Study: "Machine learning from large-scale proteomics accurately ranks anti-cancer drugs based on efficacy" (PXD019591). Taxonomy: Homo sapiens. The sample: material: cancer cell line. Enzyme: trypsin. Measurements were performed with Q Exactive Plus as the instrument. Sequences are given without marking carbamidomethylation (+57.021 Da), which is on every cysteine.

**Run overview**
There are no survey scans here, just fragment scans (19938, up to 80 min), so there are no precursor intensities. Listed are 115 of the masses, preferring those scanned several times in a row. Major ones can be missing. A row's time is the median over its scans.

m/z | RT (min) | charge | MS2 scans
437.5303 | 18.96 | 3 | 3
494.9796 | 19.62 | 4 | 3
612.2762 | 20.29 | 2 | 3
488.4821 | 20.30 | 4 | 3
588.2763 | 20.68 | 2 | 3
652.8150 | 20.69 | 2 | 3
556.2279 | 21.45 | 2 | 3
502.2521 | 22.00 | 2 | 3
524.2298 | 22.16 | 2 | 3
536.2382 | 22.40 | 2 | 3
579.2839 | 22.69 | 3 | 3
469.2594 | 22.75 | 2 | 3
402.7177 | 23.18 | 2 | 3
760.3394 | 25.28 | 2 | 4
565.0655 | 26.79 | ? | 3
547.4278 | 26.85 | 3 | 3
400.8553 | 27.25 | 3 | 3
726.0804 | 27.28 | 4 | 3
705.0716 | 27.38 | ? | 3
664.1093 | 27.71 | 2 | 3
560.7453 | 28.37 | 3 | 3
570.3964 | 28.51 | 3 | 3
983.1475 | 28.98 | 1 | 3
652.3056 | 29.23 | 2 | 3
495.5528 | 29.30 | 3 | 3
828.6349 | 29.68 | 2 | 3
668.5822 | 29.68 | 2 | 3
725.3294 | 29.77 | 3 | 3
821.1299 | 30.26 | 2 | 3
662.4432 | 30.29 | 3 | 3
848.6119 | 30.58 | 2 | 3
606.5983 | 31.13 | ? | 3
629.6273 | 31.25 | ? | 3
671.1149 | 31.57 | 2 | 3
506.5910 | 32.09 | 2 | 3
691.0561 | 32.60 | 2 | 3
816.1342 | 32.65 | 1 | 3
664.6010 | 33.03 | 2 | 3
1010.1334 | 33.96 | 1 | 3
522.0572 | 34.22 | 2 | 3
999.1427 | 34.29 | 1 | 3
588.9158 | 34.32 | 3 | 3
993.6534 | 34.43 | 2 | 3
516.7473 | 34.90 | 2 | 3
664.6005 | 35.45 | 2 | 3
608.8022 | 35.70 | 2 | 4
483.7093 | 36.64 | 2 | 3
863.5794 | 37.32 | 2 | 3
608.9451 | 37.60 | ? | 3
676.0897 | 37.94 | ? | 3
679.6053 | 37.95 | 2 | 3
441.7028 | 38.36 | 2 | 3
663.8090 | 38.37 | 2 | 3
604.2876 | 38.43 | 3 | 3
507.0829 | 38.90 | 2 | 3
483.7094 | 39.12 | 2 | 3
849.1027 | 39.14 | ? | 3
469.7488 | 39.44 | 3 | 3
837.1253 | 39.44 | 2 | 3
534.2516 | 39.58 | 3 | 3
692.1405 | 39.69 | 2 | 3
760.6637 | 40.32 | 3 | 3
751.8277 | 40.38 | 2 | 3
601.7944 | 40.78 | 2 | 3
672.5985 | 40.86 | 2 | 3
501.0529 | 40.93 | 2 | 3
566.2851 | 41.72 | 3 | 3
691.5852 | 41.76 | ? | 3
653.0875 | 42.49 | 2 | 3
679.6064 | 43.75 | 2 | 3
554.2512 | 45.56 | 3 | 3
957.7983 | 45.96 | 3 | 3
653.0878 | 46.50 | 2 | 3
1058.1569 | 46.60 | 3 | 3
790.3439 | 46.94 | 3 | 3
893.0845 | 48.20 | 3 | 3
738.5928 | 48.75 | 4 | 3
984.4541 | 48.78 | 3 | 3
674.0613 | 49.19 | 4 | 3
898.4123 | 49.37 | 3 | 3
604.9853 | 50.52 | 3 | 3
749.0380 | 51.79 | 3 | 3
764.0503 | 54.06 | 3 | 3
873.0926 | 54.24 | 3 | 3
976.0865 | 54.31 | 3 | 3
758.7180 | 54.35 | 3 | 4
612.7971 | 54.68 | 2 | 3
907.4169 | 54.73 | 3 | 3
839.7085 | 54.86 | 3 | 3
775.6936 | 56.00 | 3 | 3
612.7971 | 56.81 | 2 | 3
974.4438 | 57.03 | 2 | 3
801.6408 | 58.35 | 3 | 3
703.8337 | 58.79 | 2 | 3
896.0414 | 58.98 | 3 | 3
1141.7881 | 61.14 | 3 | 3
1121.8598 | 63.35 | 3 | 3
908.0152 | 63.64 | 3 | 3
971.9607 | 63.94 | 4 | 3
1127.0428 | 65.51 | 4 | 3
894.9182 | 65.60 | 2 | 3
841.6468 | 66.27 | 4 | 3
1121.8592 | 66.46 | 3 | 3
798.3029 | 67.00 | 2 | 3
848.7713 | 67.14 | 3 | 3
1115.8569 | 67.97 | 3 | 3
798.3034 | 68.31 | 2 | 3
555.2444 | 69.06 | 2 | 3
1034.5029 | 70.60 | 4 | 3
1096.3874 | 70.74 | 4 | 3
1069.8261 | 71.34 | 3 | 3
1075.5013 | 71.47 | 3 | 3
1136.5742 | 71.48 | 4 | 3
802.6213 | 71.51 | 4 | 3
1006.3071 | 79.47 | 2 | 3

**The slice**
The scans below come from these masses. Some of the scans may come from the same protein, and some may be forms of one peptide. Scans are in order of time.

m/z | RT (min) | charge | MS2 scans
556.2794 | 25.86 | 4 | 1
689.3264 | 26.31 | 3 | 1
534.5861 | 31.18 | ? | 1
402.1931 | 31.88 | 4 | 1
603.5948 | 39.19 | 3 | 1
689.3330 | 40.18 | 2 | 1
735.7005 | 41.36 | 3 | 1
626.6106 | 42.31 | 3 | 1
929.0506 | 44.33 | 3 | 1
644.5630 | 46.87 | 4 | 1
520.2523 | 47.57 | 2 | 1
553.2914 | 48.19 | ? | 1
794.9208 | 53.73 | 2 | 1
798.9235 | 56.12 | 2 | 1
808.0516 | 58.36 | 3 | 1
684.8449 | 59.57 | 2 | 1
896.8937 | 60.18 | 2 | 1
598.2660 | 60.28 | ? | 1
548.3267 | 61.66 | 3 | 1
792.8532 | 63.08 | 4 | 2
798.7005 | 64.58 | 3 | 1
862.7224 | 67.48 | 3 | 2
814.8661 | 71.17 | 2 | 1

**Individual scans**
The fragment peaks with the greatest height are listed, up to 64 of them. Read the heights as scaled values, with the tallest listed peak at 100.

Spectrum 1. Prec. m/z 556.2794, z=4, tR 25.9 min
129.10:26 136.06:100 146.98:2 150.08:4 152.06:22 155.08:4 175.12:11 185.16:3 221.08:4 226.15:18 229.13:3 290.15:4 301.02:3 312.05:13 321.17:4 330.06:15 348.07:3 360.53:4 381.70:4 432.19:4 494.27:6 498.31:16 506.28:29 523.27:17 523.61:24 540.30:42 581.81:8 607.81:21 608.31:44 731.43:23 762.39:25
Matches:
1. GGPKPGGGPGLST(+79.97)PGGHPKPPHR (0.85)
2. GGPKPGGGPGLS(+79.97)TPGGHPKPPHR (0.05)
Same sequence; the site is what is uncertain.
Assignments (first sequence):
155.08 → internal GP
175.12 → y1
226.15 → internal PK
360.53 → y10+++
381.70 → b10++
494.27 → b6
506.28 → y4
523.27 → b13-H3PO4++
540.30 → y10++
581.81 → y11-H3PO4++
608.31 → b8
731.43 → y6
762.39 → b10

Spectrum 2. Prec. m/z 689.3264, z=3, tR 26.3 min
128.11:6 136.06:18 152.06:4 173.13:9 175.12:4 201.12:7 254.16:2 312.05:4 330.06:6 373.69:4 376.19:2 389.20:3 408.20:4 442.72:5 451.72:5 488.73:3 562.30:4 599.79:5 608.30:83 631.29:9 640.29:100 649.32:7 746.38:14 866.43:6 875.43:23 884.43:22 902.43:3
Matches:
1. VTPRPQQTSASS(+79.97)PSSVNSR (0.85)
Assignments:
173.13 → a2
175.12 → y1
201.12 → b2
373.69 → y7++
376.19 → y3
408.20 → y8-H3PO4++
451.72 → y9-H3PO4++
562.30 → y5
649.32 → y6
746.38 → y7
884.43 → y17-H3PO4++
902.43 → y9-H3PO4

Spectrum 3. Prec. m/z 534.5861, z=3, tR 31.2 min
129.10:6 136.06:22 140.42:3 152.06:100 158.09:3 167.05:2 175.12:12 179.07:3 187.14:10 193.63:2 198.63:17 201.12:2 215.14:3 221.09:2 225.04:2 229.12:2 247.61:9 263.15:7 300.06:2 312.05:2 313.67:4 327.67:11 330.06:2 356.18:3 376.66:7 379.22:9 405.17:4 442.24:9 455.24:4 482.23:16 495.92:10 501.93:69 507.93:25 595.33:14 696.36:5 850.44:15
Matches:
1. RRT(+79.97)EEGPTLSYGR (0.99)
Assignments:
158.09 → y1-NH3
175.12 → y1
187.14 → internal TL-CO
198.63 → b3-H3PO4++
201.12 → internal LS
215.14 → internal TL
247.61 → b3++
263.15 → b4-H3PO4++
327.67 → b5-H3PO4++
356.18 → b6-H3PO4++
376.66 → b5++
405.17 → b6++
455.24 → b8-H3PO4++
482.23 → y4
501.93 → parent-H3PO4+++
595.33 → y5
696.36 → y6
850.44 → y8

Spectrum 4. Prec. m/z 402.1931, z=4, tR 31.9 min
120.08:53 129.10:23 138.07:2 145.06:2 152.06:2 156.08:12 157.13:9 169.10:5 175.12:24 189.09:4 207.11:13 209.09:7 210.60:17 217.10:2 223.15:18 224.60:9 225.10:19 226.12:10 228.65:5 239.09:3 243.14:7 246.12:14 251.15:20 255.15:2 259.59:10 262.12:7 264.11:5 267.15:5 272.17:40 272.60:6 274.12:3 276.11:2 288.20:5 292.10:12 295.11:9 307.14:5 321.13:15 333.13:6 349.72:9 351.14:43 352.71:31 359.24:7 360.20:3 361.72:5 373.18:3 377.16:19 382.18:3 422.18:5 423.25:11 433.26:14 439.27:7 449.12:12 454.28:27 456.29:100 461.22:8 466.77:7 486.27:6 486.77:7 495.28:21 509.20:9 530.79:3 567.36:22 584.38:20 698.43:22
Matches:
1. SHS(+79.97)GPAGSFNKPAIR (0.90)
2. S(+79.97)HSGPAGSFNKPAIR (0.05)
Same sequence; the site is what is uncertain.
Assignments (first sequence):
120.08 → immonium F
145.06 → internal GS
169.10 → internal PA
175.12 → y1
224.60 → b5-H3PO4++
225.10 → b2
226.12 → internal GPA
228.65 → y4++
243.14 → internal NK
262.12 → internal FN
288.20 → y2
349.72 → y6++
351.14 → b4-H3PO4
359.24 → y3
423.25 → y7++
439.27 → y4-NH3
449.12 → b4
456.29 → y4
466.77 → y8++
486.27 → y9-H2O++
486.77 → y9-H2O++ iso1
495.28 → y9++
530.79 → y10++
567.36 → y5-NH3
584.38 → y5
698.43 → y6

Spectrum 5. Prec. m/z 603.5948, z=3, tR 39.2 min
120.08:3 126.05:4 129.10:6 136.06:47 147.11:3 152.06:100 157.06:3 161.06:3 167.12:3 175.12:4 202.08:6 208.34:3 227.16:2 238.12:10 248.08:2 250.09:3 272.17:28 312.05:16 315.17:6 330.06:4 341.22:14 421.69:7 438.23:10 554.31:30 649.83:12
Matches:
1. NSLPAS(+79.97)PAHQLSSS(+79.97)PR (0.40)
2. NSLPASPAHQLS(+79.97)SS(+79.97)PR (0.20)
3. NSLPASPAHQLSS(+79.97)S(+79.97)PR (0.15)
4. NSLPAS(+79.97)PAHQLS(+79.97)SSPR (0.10)
Same sequence; the site is what is uncertain.
Assignments (first sequence):
175.12 → y1
202.08 → b2
272.17 → y2
315.17 → b3

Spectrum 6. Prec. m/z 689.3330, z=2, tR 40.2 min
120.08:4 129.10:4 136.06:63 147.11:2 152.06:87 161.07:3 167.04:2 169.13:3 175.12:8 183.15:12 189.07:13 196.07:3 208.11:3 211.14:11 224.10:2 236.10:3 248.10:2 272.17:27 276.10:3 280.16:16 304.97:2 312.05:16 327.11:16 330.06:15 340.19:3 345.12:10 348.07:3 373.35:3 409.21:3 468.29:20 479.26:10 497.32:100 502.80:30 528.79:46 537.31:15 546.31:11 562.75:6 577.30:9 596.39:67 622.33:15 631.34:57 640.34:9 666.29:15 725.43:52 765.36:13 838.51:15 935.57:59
Matches:
1. MGSS(+79.97)PLEVPKPR (0.99)
Assignments:
161.07 → a2
175.12 → y1
183.15 → internal PL-CO
189.07 → b2
211.14 → internal PL
248.10 → a3
272.17 → y2
276.10 → b3
340.19 → internal PLE
345.12 → b4-H3PO4
468.29 → y8++
497.32 → y4
502.80 → y9-H3PO4++
546.31 → y10-H3PO4++
596.39 → y5
640.34 → parent-H3PO4++
725.43 → y6
838.51 → y7
935.57 → y8

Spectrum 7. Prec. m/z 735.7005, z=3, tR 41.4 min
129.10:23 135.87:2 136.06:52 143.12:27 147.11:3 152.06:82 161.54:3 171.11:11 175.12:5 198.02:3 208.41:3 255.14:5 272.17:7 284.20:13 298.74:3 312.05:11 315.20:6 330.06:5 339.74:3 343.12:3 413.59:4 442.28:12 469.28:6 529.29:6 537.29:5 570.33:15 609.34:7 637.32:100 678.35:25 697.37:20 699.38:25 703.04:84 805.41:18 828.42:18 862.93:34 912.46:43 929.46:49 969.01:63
Matches:
1. GLLVDRPS(+79.97)ETKTEEQGIPR (0.80)
2. GLLVDRPSET(+79.97)KTEEQGIPR (0.20)
Same sequence; the site is what is uncertain.
Assignments (first sequence):
143.12 → a2
171.11 → b2
175.12 → y1
255.14 → y2-NH3
272.17 → y2
284.20 → b3
442.28 → y4
529.29 → y9++
570.33 → y5
699.38 → y6
703.04 → parent-H3PO4+++
805.41 → y14-H3PO4++
828.42 → y7
862.93 → y15-H3PO4++
912.46 → y16-H3PO4++
929.46 → y8
969.01 → y17-H3PO4++

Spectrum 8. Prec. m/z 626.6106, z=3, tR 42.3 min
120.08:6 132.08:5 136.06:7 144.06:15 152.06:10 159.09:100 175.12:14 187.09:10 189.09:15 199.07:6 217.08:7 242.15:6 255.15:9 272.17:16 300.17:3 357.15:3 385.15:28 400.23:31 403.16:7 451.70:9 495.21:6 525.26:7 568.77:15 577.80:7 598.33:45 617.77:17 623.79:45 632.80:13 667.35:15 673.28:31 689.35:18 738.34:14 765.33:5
Matches:
1. DTWLQSASSHS(+79.97)PTPQR (0.98)
Assignments:
159.09 → immonium W
175.12 → y1
189.09 → a2
199.07 → b2-H2O
217.08 → b2
242.15 → internal LQ
272.17 → internal WL-CO
300.17 → internal WL
385.15 → b3-H2O
400.23 → y3
403.16 → b3
451.70 → y7++
495.21 → y8++
525.26 → y10-H3PO4++
568.77 → y11-H3PO4++
598.33 → y5
617.77 → y11++
632.80 → y12-H3PO4++
667.35 → y6-H3PO4
673.28 → y12-NH3++
689.35 → y13-H3PO4++
738.34 → y13++
765.33 → y6

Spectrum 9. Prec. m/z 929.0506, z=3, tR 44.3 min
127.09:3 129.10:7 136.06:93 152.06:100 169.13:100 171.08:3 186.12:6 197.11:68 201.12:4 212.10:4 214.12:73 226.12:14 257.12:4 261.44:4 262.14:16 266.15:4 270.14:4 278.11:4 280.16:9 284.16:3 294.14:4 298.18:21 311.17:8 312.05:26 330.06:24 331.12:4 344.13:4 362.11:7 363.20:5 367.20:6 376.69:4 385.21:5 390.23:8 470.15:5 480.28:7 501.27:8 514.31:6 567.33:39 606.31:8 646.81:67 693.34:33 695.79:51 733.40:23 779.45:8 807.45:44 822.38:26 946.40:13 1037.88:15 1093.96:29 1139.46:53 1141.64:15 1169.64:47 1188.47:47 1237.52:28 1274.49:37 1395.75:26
Matches:
1. VNPVTSLSENYTCS(+79.97)DSEESSEKDK (0.35)
2. VNPVTSLSENYTCSDS(+79.97)EESSEKDK (0.35)
3. VNPVTSLSENYT(+79.97)CSDSEESSEKDK (0.10)
4. VNPVTSLS(+79.97)ENYTCSDSEESSEKDK (0.05)
Same sequence; the site is what is uncertain.
Assignments (first sequence):
129.10 → y1-H2O
186.12 → a2
214.12 → b2
262.14 → y2
280.16 → internal PVT-H2O
294.14 → b3-NH3
298.18 → internal PVT
311.17 → b3
331.12 → internal SEN
385.21 → internal PVTS
390.23 → y3
501.27 → y4-H2O
606.31 → y5
693.34 → y6
822.38 → y7
1037.88 → y17++
1139.46 → y20-H3PO4++
1188.47 → y20++
1237.52 → y22-H3PO4++

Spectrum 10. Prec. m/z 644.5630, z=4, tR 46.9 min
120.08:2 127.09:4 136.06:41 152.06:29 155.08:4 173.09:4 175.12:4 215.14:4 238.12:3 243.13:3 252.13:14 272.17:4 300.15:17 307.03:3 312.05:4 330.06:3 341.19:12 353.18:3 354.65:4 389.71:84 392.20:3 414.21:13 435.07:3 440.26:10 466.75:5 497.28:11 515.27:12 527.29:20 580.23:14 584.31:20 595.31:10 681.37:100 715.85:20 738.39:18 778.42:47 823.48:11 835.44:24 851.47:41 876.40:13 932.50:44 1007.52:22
Matches:
1. AADRLPNLSS(+79.97)PSAEGPPGPPSGPAPR (0.70)
2. AADRLPNLS(+79.97)SPSAEGPPGPPSGPAPR (0.20)
3. AADRLPNLSSPS(+79.97)AEGPPGPPSGPAPR (0.05)
Same sequence; the site is what is uncertain.
Assignments (first sequence):
127.09 → internal GP-CO
155.08 → internal GP
175.12 → y1
252.13 → internal GPP
272.17 → y2
341.19 → y7++
389.71 → y8++
414.21 → b4
440.26 → y4
466.75 → y10++
497.28 → y5
515.27 → y11++
527.29 → b5
584.31 → y6
681.37 → y7
738.39 → b7
778.42 → y8
823.48 → a8
835.44 → y9
851.47 → b8
932.50 → y10
1007.52 → b10-H3PO4

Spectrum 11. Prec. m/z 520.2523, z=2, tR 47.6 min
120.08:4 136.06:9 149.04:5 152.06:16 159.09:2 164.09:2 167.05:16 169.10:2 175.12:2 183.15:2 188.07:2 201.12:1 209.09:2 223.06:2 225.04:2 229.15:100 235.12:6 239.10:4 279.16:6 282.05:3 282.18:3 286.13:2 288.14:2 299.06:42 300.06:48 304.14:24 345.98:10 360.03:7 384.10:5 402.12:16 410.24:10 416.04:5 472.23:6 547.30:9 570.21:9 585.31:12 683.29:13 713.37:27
Matches:
1. S(+79.97)PHPAIQPL (0.99)
Assignments:
169.10 → internal PA
229.15 → y2
235.12 → internal PH
282.18 → internal PAI
304.14 → b3-H3PO4
384.10 → b3-H2O
402.12 → b3
410.24 → internal PAIQ
472.23 → b5-H3PO4
570.21 → b5
585.31 → b6-H3PO4
683.29 → b6
713.37 → b7-H3PO4

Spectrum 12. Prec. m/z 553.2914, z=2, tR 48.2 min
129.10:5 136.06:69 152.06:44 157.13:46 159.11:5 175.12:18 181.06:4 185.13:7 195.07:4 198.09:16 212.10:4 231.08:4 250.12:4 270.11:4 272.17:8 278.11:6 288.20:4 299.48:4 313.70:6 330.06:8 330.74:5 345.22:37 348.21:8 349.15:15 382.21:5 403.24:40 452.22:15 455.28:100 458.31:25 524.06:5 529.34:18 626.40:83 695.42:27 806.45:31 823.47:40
Matches:
1. ALQS(+79.97)PALGLR (0.99)
Assignments:
157.13 → a2
175.12 → y1
185.13 → b2
288.20 → y2
313.70 → y6++
345.22 → y3
348.21 → y7-H3PO4++
382.21 → b4-H3PO4
452.22 → y8-H2O++
458.31 → y4
529.34 → y5
626.40 → y6
695.42 → y7-H3PO4
823.47 → y8-H3PO4

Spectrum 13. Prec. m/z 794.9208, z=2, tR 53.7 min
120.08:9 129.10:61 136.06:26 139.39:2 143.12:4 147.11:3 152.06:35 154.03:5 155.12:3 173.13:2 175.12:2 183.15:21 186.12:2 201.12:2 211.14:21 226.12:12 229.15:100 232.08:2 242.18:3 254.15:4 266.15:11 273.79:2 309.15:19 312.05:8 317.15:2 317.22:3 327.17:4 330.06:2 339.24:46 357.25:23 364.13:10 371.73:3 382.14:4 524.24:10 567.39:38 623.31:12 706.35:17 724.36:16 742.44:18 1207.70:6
Matches:
1. IST(+79.97)PQTNTVPIKPL (0.85)
2. IS(+79.97)TPQTNTVPIKPL (0.05)
Same sequence; the site is what is uncertain.
Assignments (first sequence):
173.13 → a2
201.12 → b2
211.14 → y2-H2O
229.15 → y2
309.15 → internal PQT-H2O
327.17 → internal PQT
339.24 → y3-H2O
357.25 → y3
364.13 → b3-H2O
382.14 → b3
567.39 → y5
724.36 → b7-H3PO4
1207.70 → y11

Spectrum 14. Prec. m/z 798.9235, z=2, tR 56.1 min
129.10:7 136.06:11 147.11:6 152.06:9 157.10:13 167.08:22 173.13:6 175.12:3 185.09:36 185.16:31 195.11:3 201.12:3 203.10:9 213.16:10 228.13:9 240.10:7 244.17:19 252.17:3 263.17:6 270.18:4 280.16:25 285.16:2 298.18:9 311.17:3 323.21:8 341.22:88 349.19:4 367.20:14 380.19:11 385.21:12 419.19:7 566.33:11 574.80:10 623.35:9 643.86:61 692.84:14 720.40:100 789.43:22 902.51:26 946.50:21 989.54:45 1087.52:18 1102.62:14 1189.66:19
Matches:
1. VLPSISLS(+79.97)PGPQPPK (0.99)
Assignments:
129.10 → y1-H2O
147.11 → y1
157.10 → internal PS-CO
167.08 → internal PS-H2O
173.13 → internal SI-CO
185.09 → internal PS
185.16 → a2
195.11 → internal PP
201.12 → internal SI
213.16 → b2
244.17 → y2
280.16 → internal LPS-H2O
298.18 → internal LPS
323.21 → y3-H2O
341.22 → y3
380.19 → internal PGPQ
385.21 → internal PSIS
566.33 → y5
623.35 → y6
643.86 → y13-H3PO4++
692.84 → y13++
720.40 → y7
902.51 → y9-H3PO4
989.54 → y10-H3PO4
1087.52 → y10
1102.62 → y11-H3PO4
1189.66 → y12-H3PO4

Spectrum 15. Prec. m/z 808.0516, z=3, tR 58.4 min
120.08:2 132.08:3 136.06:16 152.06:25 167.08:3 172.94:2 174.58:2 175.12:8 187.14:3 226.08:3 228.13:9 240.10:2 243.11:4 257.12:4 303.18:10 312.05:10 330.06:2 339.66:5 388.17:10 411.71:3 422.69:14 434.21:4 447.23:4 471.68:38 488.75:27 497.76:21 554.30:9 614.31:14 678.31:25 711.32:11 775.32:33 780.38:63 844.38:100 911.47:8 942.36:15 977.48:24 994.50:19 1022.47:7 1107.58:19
Matches:
1. QGAIYHGLATLLNQPS(+79.97)PM(+15.99)MQR (0.80)
2. QGAIYHGLATLLNQPS(+79.97)PMM(+15.99)QR (0.10)
Same sequence; the site is what is uncertain.
Assignments (first sequence):
175.12 → y1
228.13 → internal LN
240.10 → b3-NH3
243.11 → internal NQ
257.12 → b3
303.18 → y2
339.66 → y5++
411.71 → b8-H2O++
422.69 → y7-H3PO4++
434.21 → y3
447.23 → b9-H2O++
471.68 → y7++
497.76 → b10-H2O++
554.30 → b11-H2O++
614.31 → y5-CH4SO
678.31 → y5
844.38 → y7-H3PO4
911.47 → b9
942.36 → y7
994.50 → b10-H2O
1107.58 → b11-H2O

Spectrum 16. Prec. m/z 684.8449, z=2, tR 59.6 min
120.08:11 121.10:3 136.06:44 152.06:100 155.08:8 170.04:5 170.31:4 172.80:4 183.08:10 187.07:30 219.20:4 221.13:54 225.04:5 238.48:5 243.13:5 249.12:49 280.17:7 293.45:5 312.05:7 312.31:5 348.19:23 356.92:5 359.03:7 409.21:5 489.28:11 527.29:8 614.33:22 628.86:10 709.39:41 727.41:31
Matches:
1. TFVLT(+79.97)PELSPGK (0.45)
2. TFVLTPELS(+79.97)PGK (0.40)
Same sequence; the site is what is uncertain.
Assignments (first sequence):
120.08 → immonium F
221.13 → a2
249.12 → b2
348.19 → b3
709.39 → y7-H2O
727.41 → y7

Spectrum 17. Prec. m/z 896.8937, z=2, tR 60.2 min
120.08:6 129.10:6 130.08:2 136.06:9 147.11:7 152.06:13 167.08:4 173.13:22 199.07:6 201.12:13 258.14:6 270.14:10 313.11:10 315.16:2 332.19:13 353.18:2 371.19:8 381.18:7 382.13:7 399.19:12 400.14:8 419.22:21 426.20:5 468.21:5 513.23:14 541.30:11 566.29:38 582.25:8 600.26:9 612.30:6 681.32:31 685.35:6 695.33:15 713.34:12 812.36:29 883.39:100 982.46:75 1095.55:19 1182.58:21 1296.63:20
Matches:
1. SIS(+79.97)ENSLVAMDFSGQK (0.98)
Assignments:
120.08 → immonium F
129.10 → y1-H2O
130.08 → y1-NH3
147.11 → y1
173.13 → a2
201.12 → b2
258.14 → y2-NH3
270.14 → b3-H3PO4
315.16 → y3-NH3
332.19 → y3
399.19 → b4-H3PO4
419.22 → y4
513.23 → b5-H3PO4
566.29 → y5
600.26 → b6-H3PO4
681.32 → y6
713.34 → y13++
812.36 → y7
883.39 → y8
982.46 → y9
1095.55 → y10
1182.58 → y11
1296.63 → y12

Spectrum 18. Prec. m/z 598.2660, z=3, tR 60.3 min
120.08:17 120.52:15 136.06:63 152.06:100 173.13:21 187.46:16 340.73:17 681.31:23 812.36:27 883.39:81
Matches:
1. S(+79.97)ISENSLVAMDFSGQK (0.20)
2. SIS(+79.97)ENSLVAMDFSGQK (0.20)
3. SISENS(+79.97)LVAMDFSGQK (0.15)
Same sequence; the site is what is uncertain.
Assignments (first sequence):
120.08 → immonium F
681.31 → y6
812.36 → y7
883.39 → y8

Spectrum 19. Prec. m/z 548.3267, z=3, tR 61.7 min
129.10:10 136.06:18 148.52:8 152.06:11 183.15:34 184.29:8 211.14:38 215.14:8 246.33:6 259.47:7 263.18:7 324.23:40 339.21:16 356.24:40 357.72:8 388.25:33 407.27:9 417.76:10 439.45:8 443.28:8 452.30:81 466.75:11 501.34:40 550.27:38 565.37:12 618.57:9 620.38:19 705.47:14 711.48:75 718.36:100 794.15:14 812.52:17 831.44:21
Matches:
1. RVT(+79.97)LPAITPIILQK (0.99)
Assignments:
129.10 → y1-H2O
183.15 → internal LP-CO
211.14 → internal LP
215.14 → internal IT
324.23 → internal PII
339.21 → b3-H3PO4
356.24 → y6++
388.25 → y3
417.76 → b8-H3PO4++
452.30 → b4-H3PO4
466.75 → b8++
501.34 → y4
550.27 → b4
565.37 → internal PIILQ
620.38 → b6-H3PO4
711.48 → y6
718.36 → b6
812.52 → y7
831.44 → b7

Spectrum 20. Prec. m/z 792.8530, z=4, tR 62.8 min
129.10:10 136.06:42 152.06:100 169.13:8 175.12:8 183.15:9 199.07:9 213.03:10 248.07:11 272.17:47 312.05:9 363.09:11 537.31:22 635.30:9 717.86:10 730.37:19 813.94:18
Matches:
1. SCDEPLTPPPHS(+79.97)PTSMLQLIHDPVS(+79.97)PR (0.25)
2. SCDEPLT(+79.97)PPPHSPTSMLQLIHDPVS(+79.97)PR (0.20)
3. SCDEPLTPPPHSPTS(+79.97)MLQLIHDPVS(+79.97)PR (0.05)
Same sequence; the site is what is uncertain.
Assignments (first sequence):
175.12 → y1
248.07 → b2
272.17 → y2
363.09 → b3
537.31 → y5-H3PO4
635.30 → y5

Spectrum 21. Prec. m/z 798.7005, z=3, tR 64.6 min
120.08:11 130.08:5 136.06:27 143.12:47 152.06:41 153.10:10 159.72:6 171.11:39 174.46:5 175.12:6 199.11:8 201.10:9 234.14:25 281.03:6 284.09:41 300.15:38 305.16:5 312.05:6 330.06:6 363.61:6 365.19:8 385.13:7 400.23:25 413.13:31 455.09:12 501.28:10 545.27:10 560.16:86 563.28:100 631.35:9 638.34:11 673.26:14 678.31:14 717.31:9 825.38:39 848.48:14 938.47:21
Matches:
1. GLEFPM(+15.99)TDLDMLS(+79.97)PIHTPQR (0.85)
Assignments:
120.08 → immonium F
143.12 → a2
153.10 → b2-H2O
171.11 → b2
175.12 → y1
300.15 → b3
400.23 → y3
501.28 → y4
638.34 → y5
848.48 → y7

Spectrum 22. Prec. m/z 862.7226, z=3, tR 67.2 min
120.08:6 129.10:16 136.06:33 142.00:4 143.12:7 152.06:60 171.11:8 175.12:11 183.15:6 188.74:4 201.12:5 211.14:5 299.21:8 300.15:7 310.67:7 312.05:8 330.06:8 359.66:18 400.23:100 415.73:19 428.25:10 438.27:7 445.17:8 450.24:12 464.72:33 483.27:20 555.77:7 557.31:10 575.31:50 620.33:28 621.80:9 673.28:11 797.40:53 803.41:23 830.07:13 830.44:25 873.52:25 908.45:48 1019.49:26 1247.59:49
Matches:
1. KGLEFPMTDLDMLS(+79.97)PIHT(+79.97)PQR (0.99)
Assignments:
120.08 → immonium F
143.12 → internal GL-CO
171.11 → internal GL
175.12 → y1
183.15 → internal PI-CO
211.14 → internal PI
299.21 → b3
300.15 → internal GLE
310.67 → y5-H3PO4++
359.66 → y5++
400.23 → y3
415.73 → y7-H3PO4++
428.25 → b4
445.17 → internal PMTD
464.72 → y7++
483.27 → y4-H3PO4
555.77 → y9-H3PO4++
557.31 → b5-H2O
575.31 → b5
620.33 → y5-H3PO4
673.28 → internal PMTDLD
803.41 → b7
830.07 → parent-H3PO4+++
1019.49 → b9
1247.59 → b11

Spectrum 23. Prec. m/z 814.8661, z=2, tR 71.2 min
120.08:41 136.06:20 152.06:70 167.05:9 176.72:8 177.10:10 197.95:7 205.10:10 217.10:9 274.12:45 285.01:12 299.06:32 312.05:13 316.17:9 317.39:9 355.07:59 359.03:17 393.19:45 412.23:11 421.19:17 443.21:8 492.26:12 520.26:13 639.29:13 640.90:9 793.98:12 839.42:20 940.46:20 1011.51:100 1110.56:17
Matches:
1. GFS(+79.97)FVATSIAEEYK (0.99)
Assignments:
120.08 → immonium F
177.10 → a2
205.10 → b2
274.12 → b3-H3PO4
421.19 → b4-H3PO4
443.21 → internal IAEE
520.26 → b5-H3PO4
639.29 → y5
839.42 → y7
940.46 → y8
1011.51 → y9
1110.56 → y10

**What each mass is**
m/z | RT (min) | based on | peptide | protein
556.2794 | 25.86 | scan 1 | GGPKPGGGPGLST(+79.97)PGGHPKPPHR (site uncertain) | SFPQ
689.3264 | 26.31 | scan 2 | VTPRPQQTSASS(+79.97)PSSVNSR | MTUS1
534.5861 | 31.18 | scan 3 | RRT(+79.97)EEGPTLSYGR | MATR3
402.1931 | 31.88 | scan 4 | SHS(+79.97)GPAGSFNKPAIR (site uncertain) | ERRFI1
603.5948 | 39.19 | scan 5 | NSLPAS(+79.97)PAHQLSSS(+79.97)PR (only a guess) | DOT1L, if the peptide is right
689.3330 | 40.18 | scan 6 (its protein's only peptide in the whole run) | MGSS(+79.97)PLEVPKPR | MTMR14 (rests on one peptide)
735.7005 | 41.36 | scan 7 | GLLVDRPS(+79.97)ETKTEEQGIPR (site uncertain) | ACIN1
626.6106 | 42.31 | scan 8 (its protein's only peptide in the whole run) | DTWLQSASSHS(+79.97)PTPQR | DNM2 (rests on one peptide)
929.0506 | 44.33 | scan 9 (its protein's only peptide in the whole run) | VNPVTSLSENYTCS(+79.97)DSEESSEKDK (site uncertain) | PDE3A (rests on one peptide)
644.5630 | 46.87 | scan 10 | AADRLPNLSS(+79.97)PSAEGPPGPPSGPAPR (site uncertain) | TOM1
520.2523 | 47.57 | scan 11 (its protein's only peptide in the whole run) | S(+79.97)PHPAIQPL | PABPC4 (rests on one peptide)
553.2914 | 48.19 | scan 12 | ALQS(+79.97)PALGLR | IQGAP1
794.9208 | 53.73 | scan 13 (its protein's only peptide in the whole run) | IST(+79.97)PQTNTVPIKPL (site uncertain) | WAC (rests on one peptide)
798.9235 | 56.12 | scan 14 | VLPSISLS(+79.97)PGPQPPK | RAD9A
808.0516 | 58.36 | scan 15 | QGAIYHGLATLLNQPS(+79.97)PM(+15.99)MQR (site uncertain) | AFDN
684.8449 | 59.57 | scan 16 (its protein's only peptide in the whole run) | TFVLT(+79.97)PELSPGK (site uncertain) | MTBP (rests on one peptide)
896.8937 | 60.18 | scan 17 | SIS(+79.97)ENSLVAMDFSGQK | GRB14 (or a close relative)
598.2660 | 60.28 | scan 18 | S(+79.97)ISENSLVAMDFSGQK (only a guess) | GRB14 (or a close relative), if the peptide is right
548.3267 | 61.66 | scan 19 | RVT(+79.97)LPAITPIILQK | GRB14
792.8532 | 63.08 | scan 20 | SCDEPLTPPPHS(+79.97)PTSMLQLIHDPVS(+79.97)PR (only a guess) | KDM2A, if the peptide is right
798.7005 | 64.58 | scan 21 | GLEFPM(+15.99)TDLDMLS(+79.97)PIHTPQR | TOM1
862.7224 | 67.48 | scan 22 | KGLEFPMTDLDMLS(+79.97)PIHT(+79.97)PQR | TOM1
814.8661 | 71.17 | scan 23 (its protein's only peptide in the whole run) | GFS(+79.97)FVATSIAEEYK | RPS6KA6 (rests on one peptide)

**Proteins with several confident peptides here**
- Scans 10, 21 and 22: 3 peptides of Target of Myb1 membrane trafficking protein (TOM1, O60784). These scans cover residues 147-167 and 453-478 of its 492 residues.
- Scans 17 and 19: 2 peptides of Isoform 2 of Growth factor receptor-bound protein 14 (GRB14, Q14449-2). These scans cover residues 7-20 and 283-298 of its 453 residues. 1 of the peptides could also come from a close relative. Scan 18 may belong here too.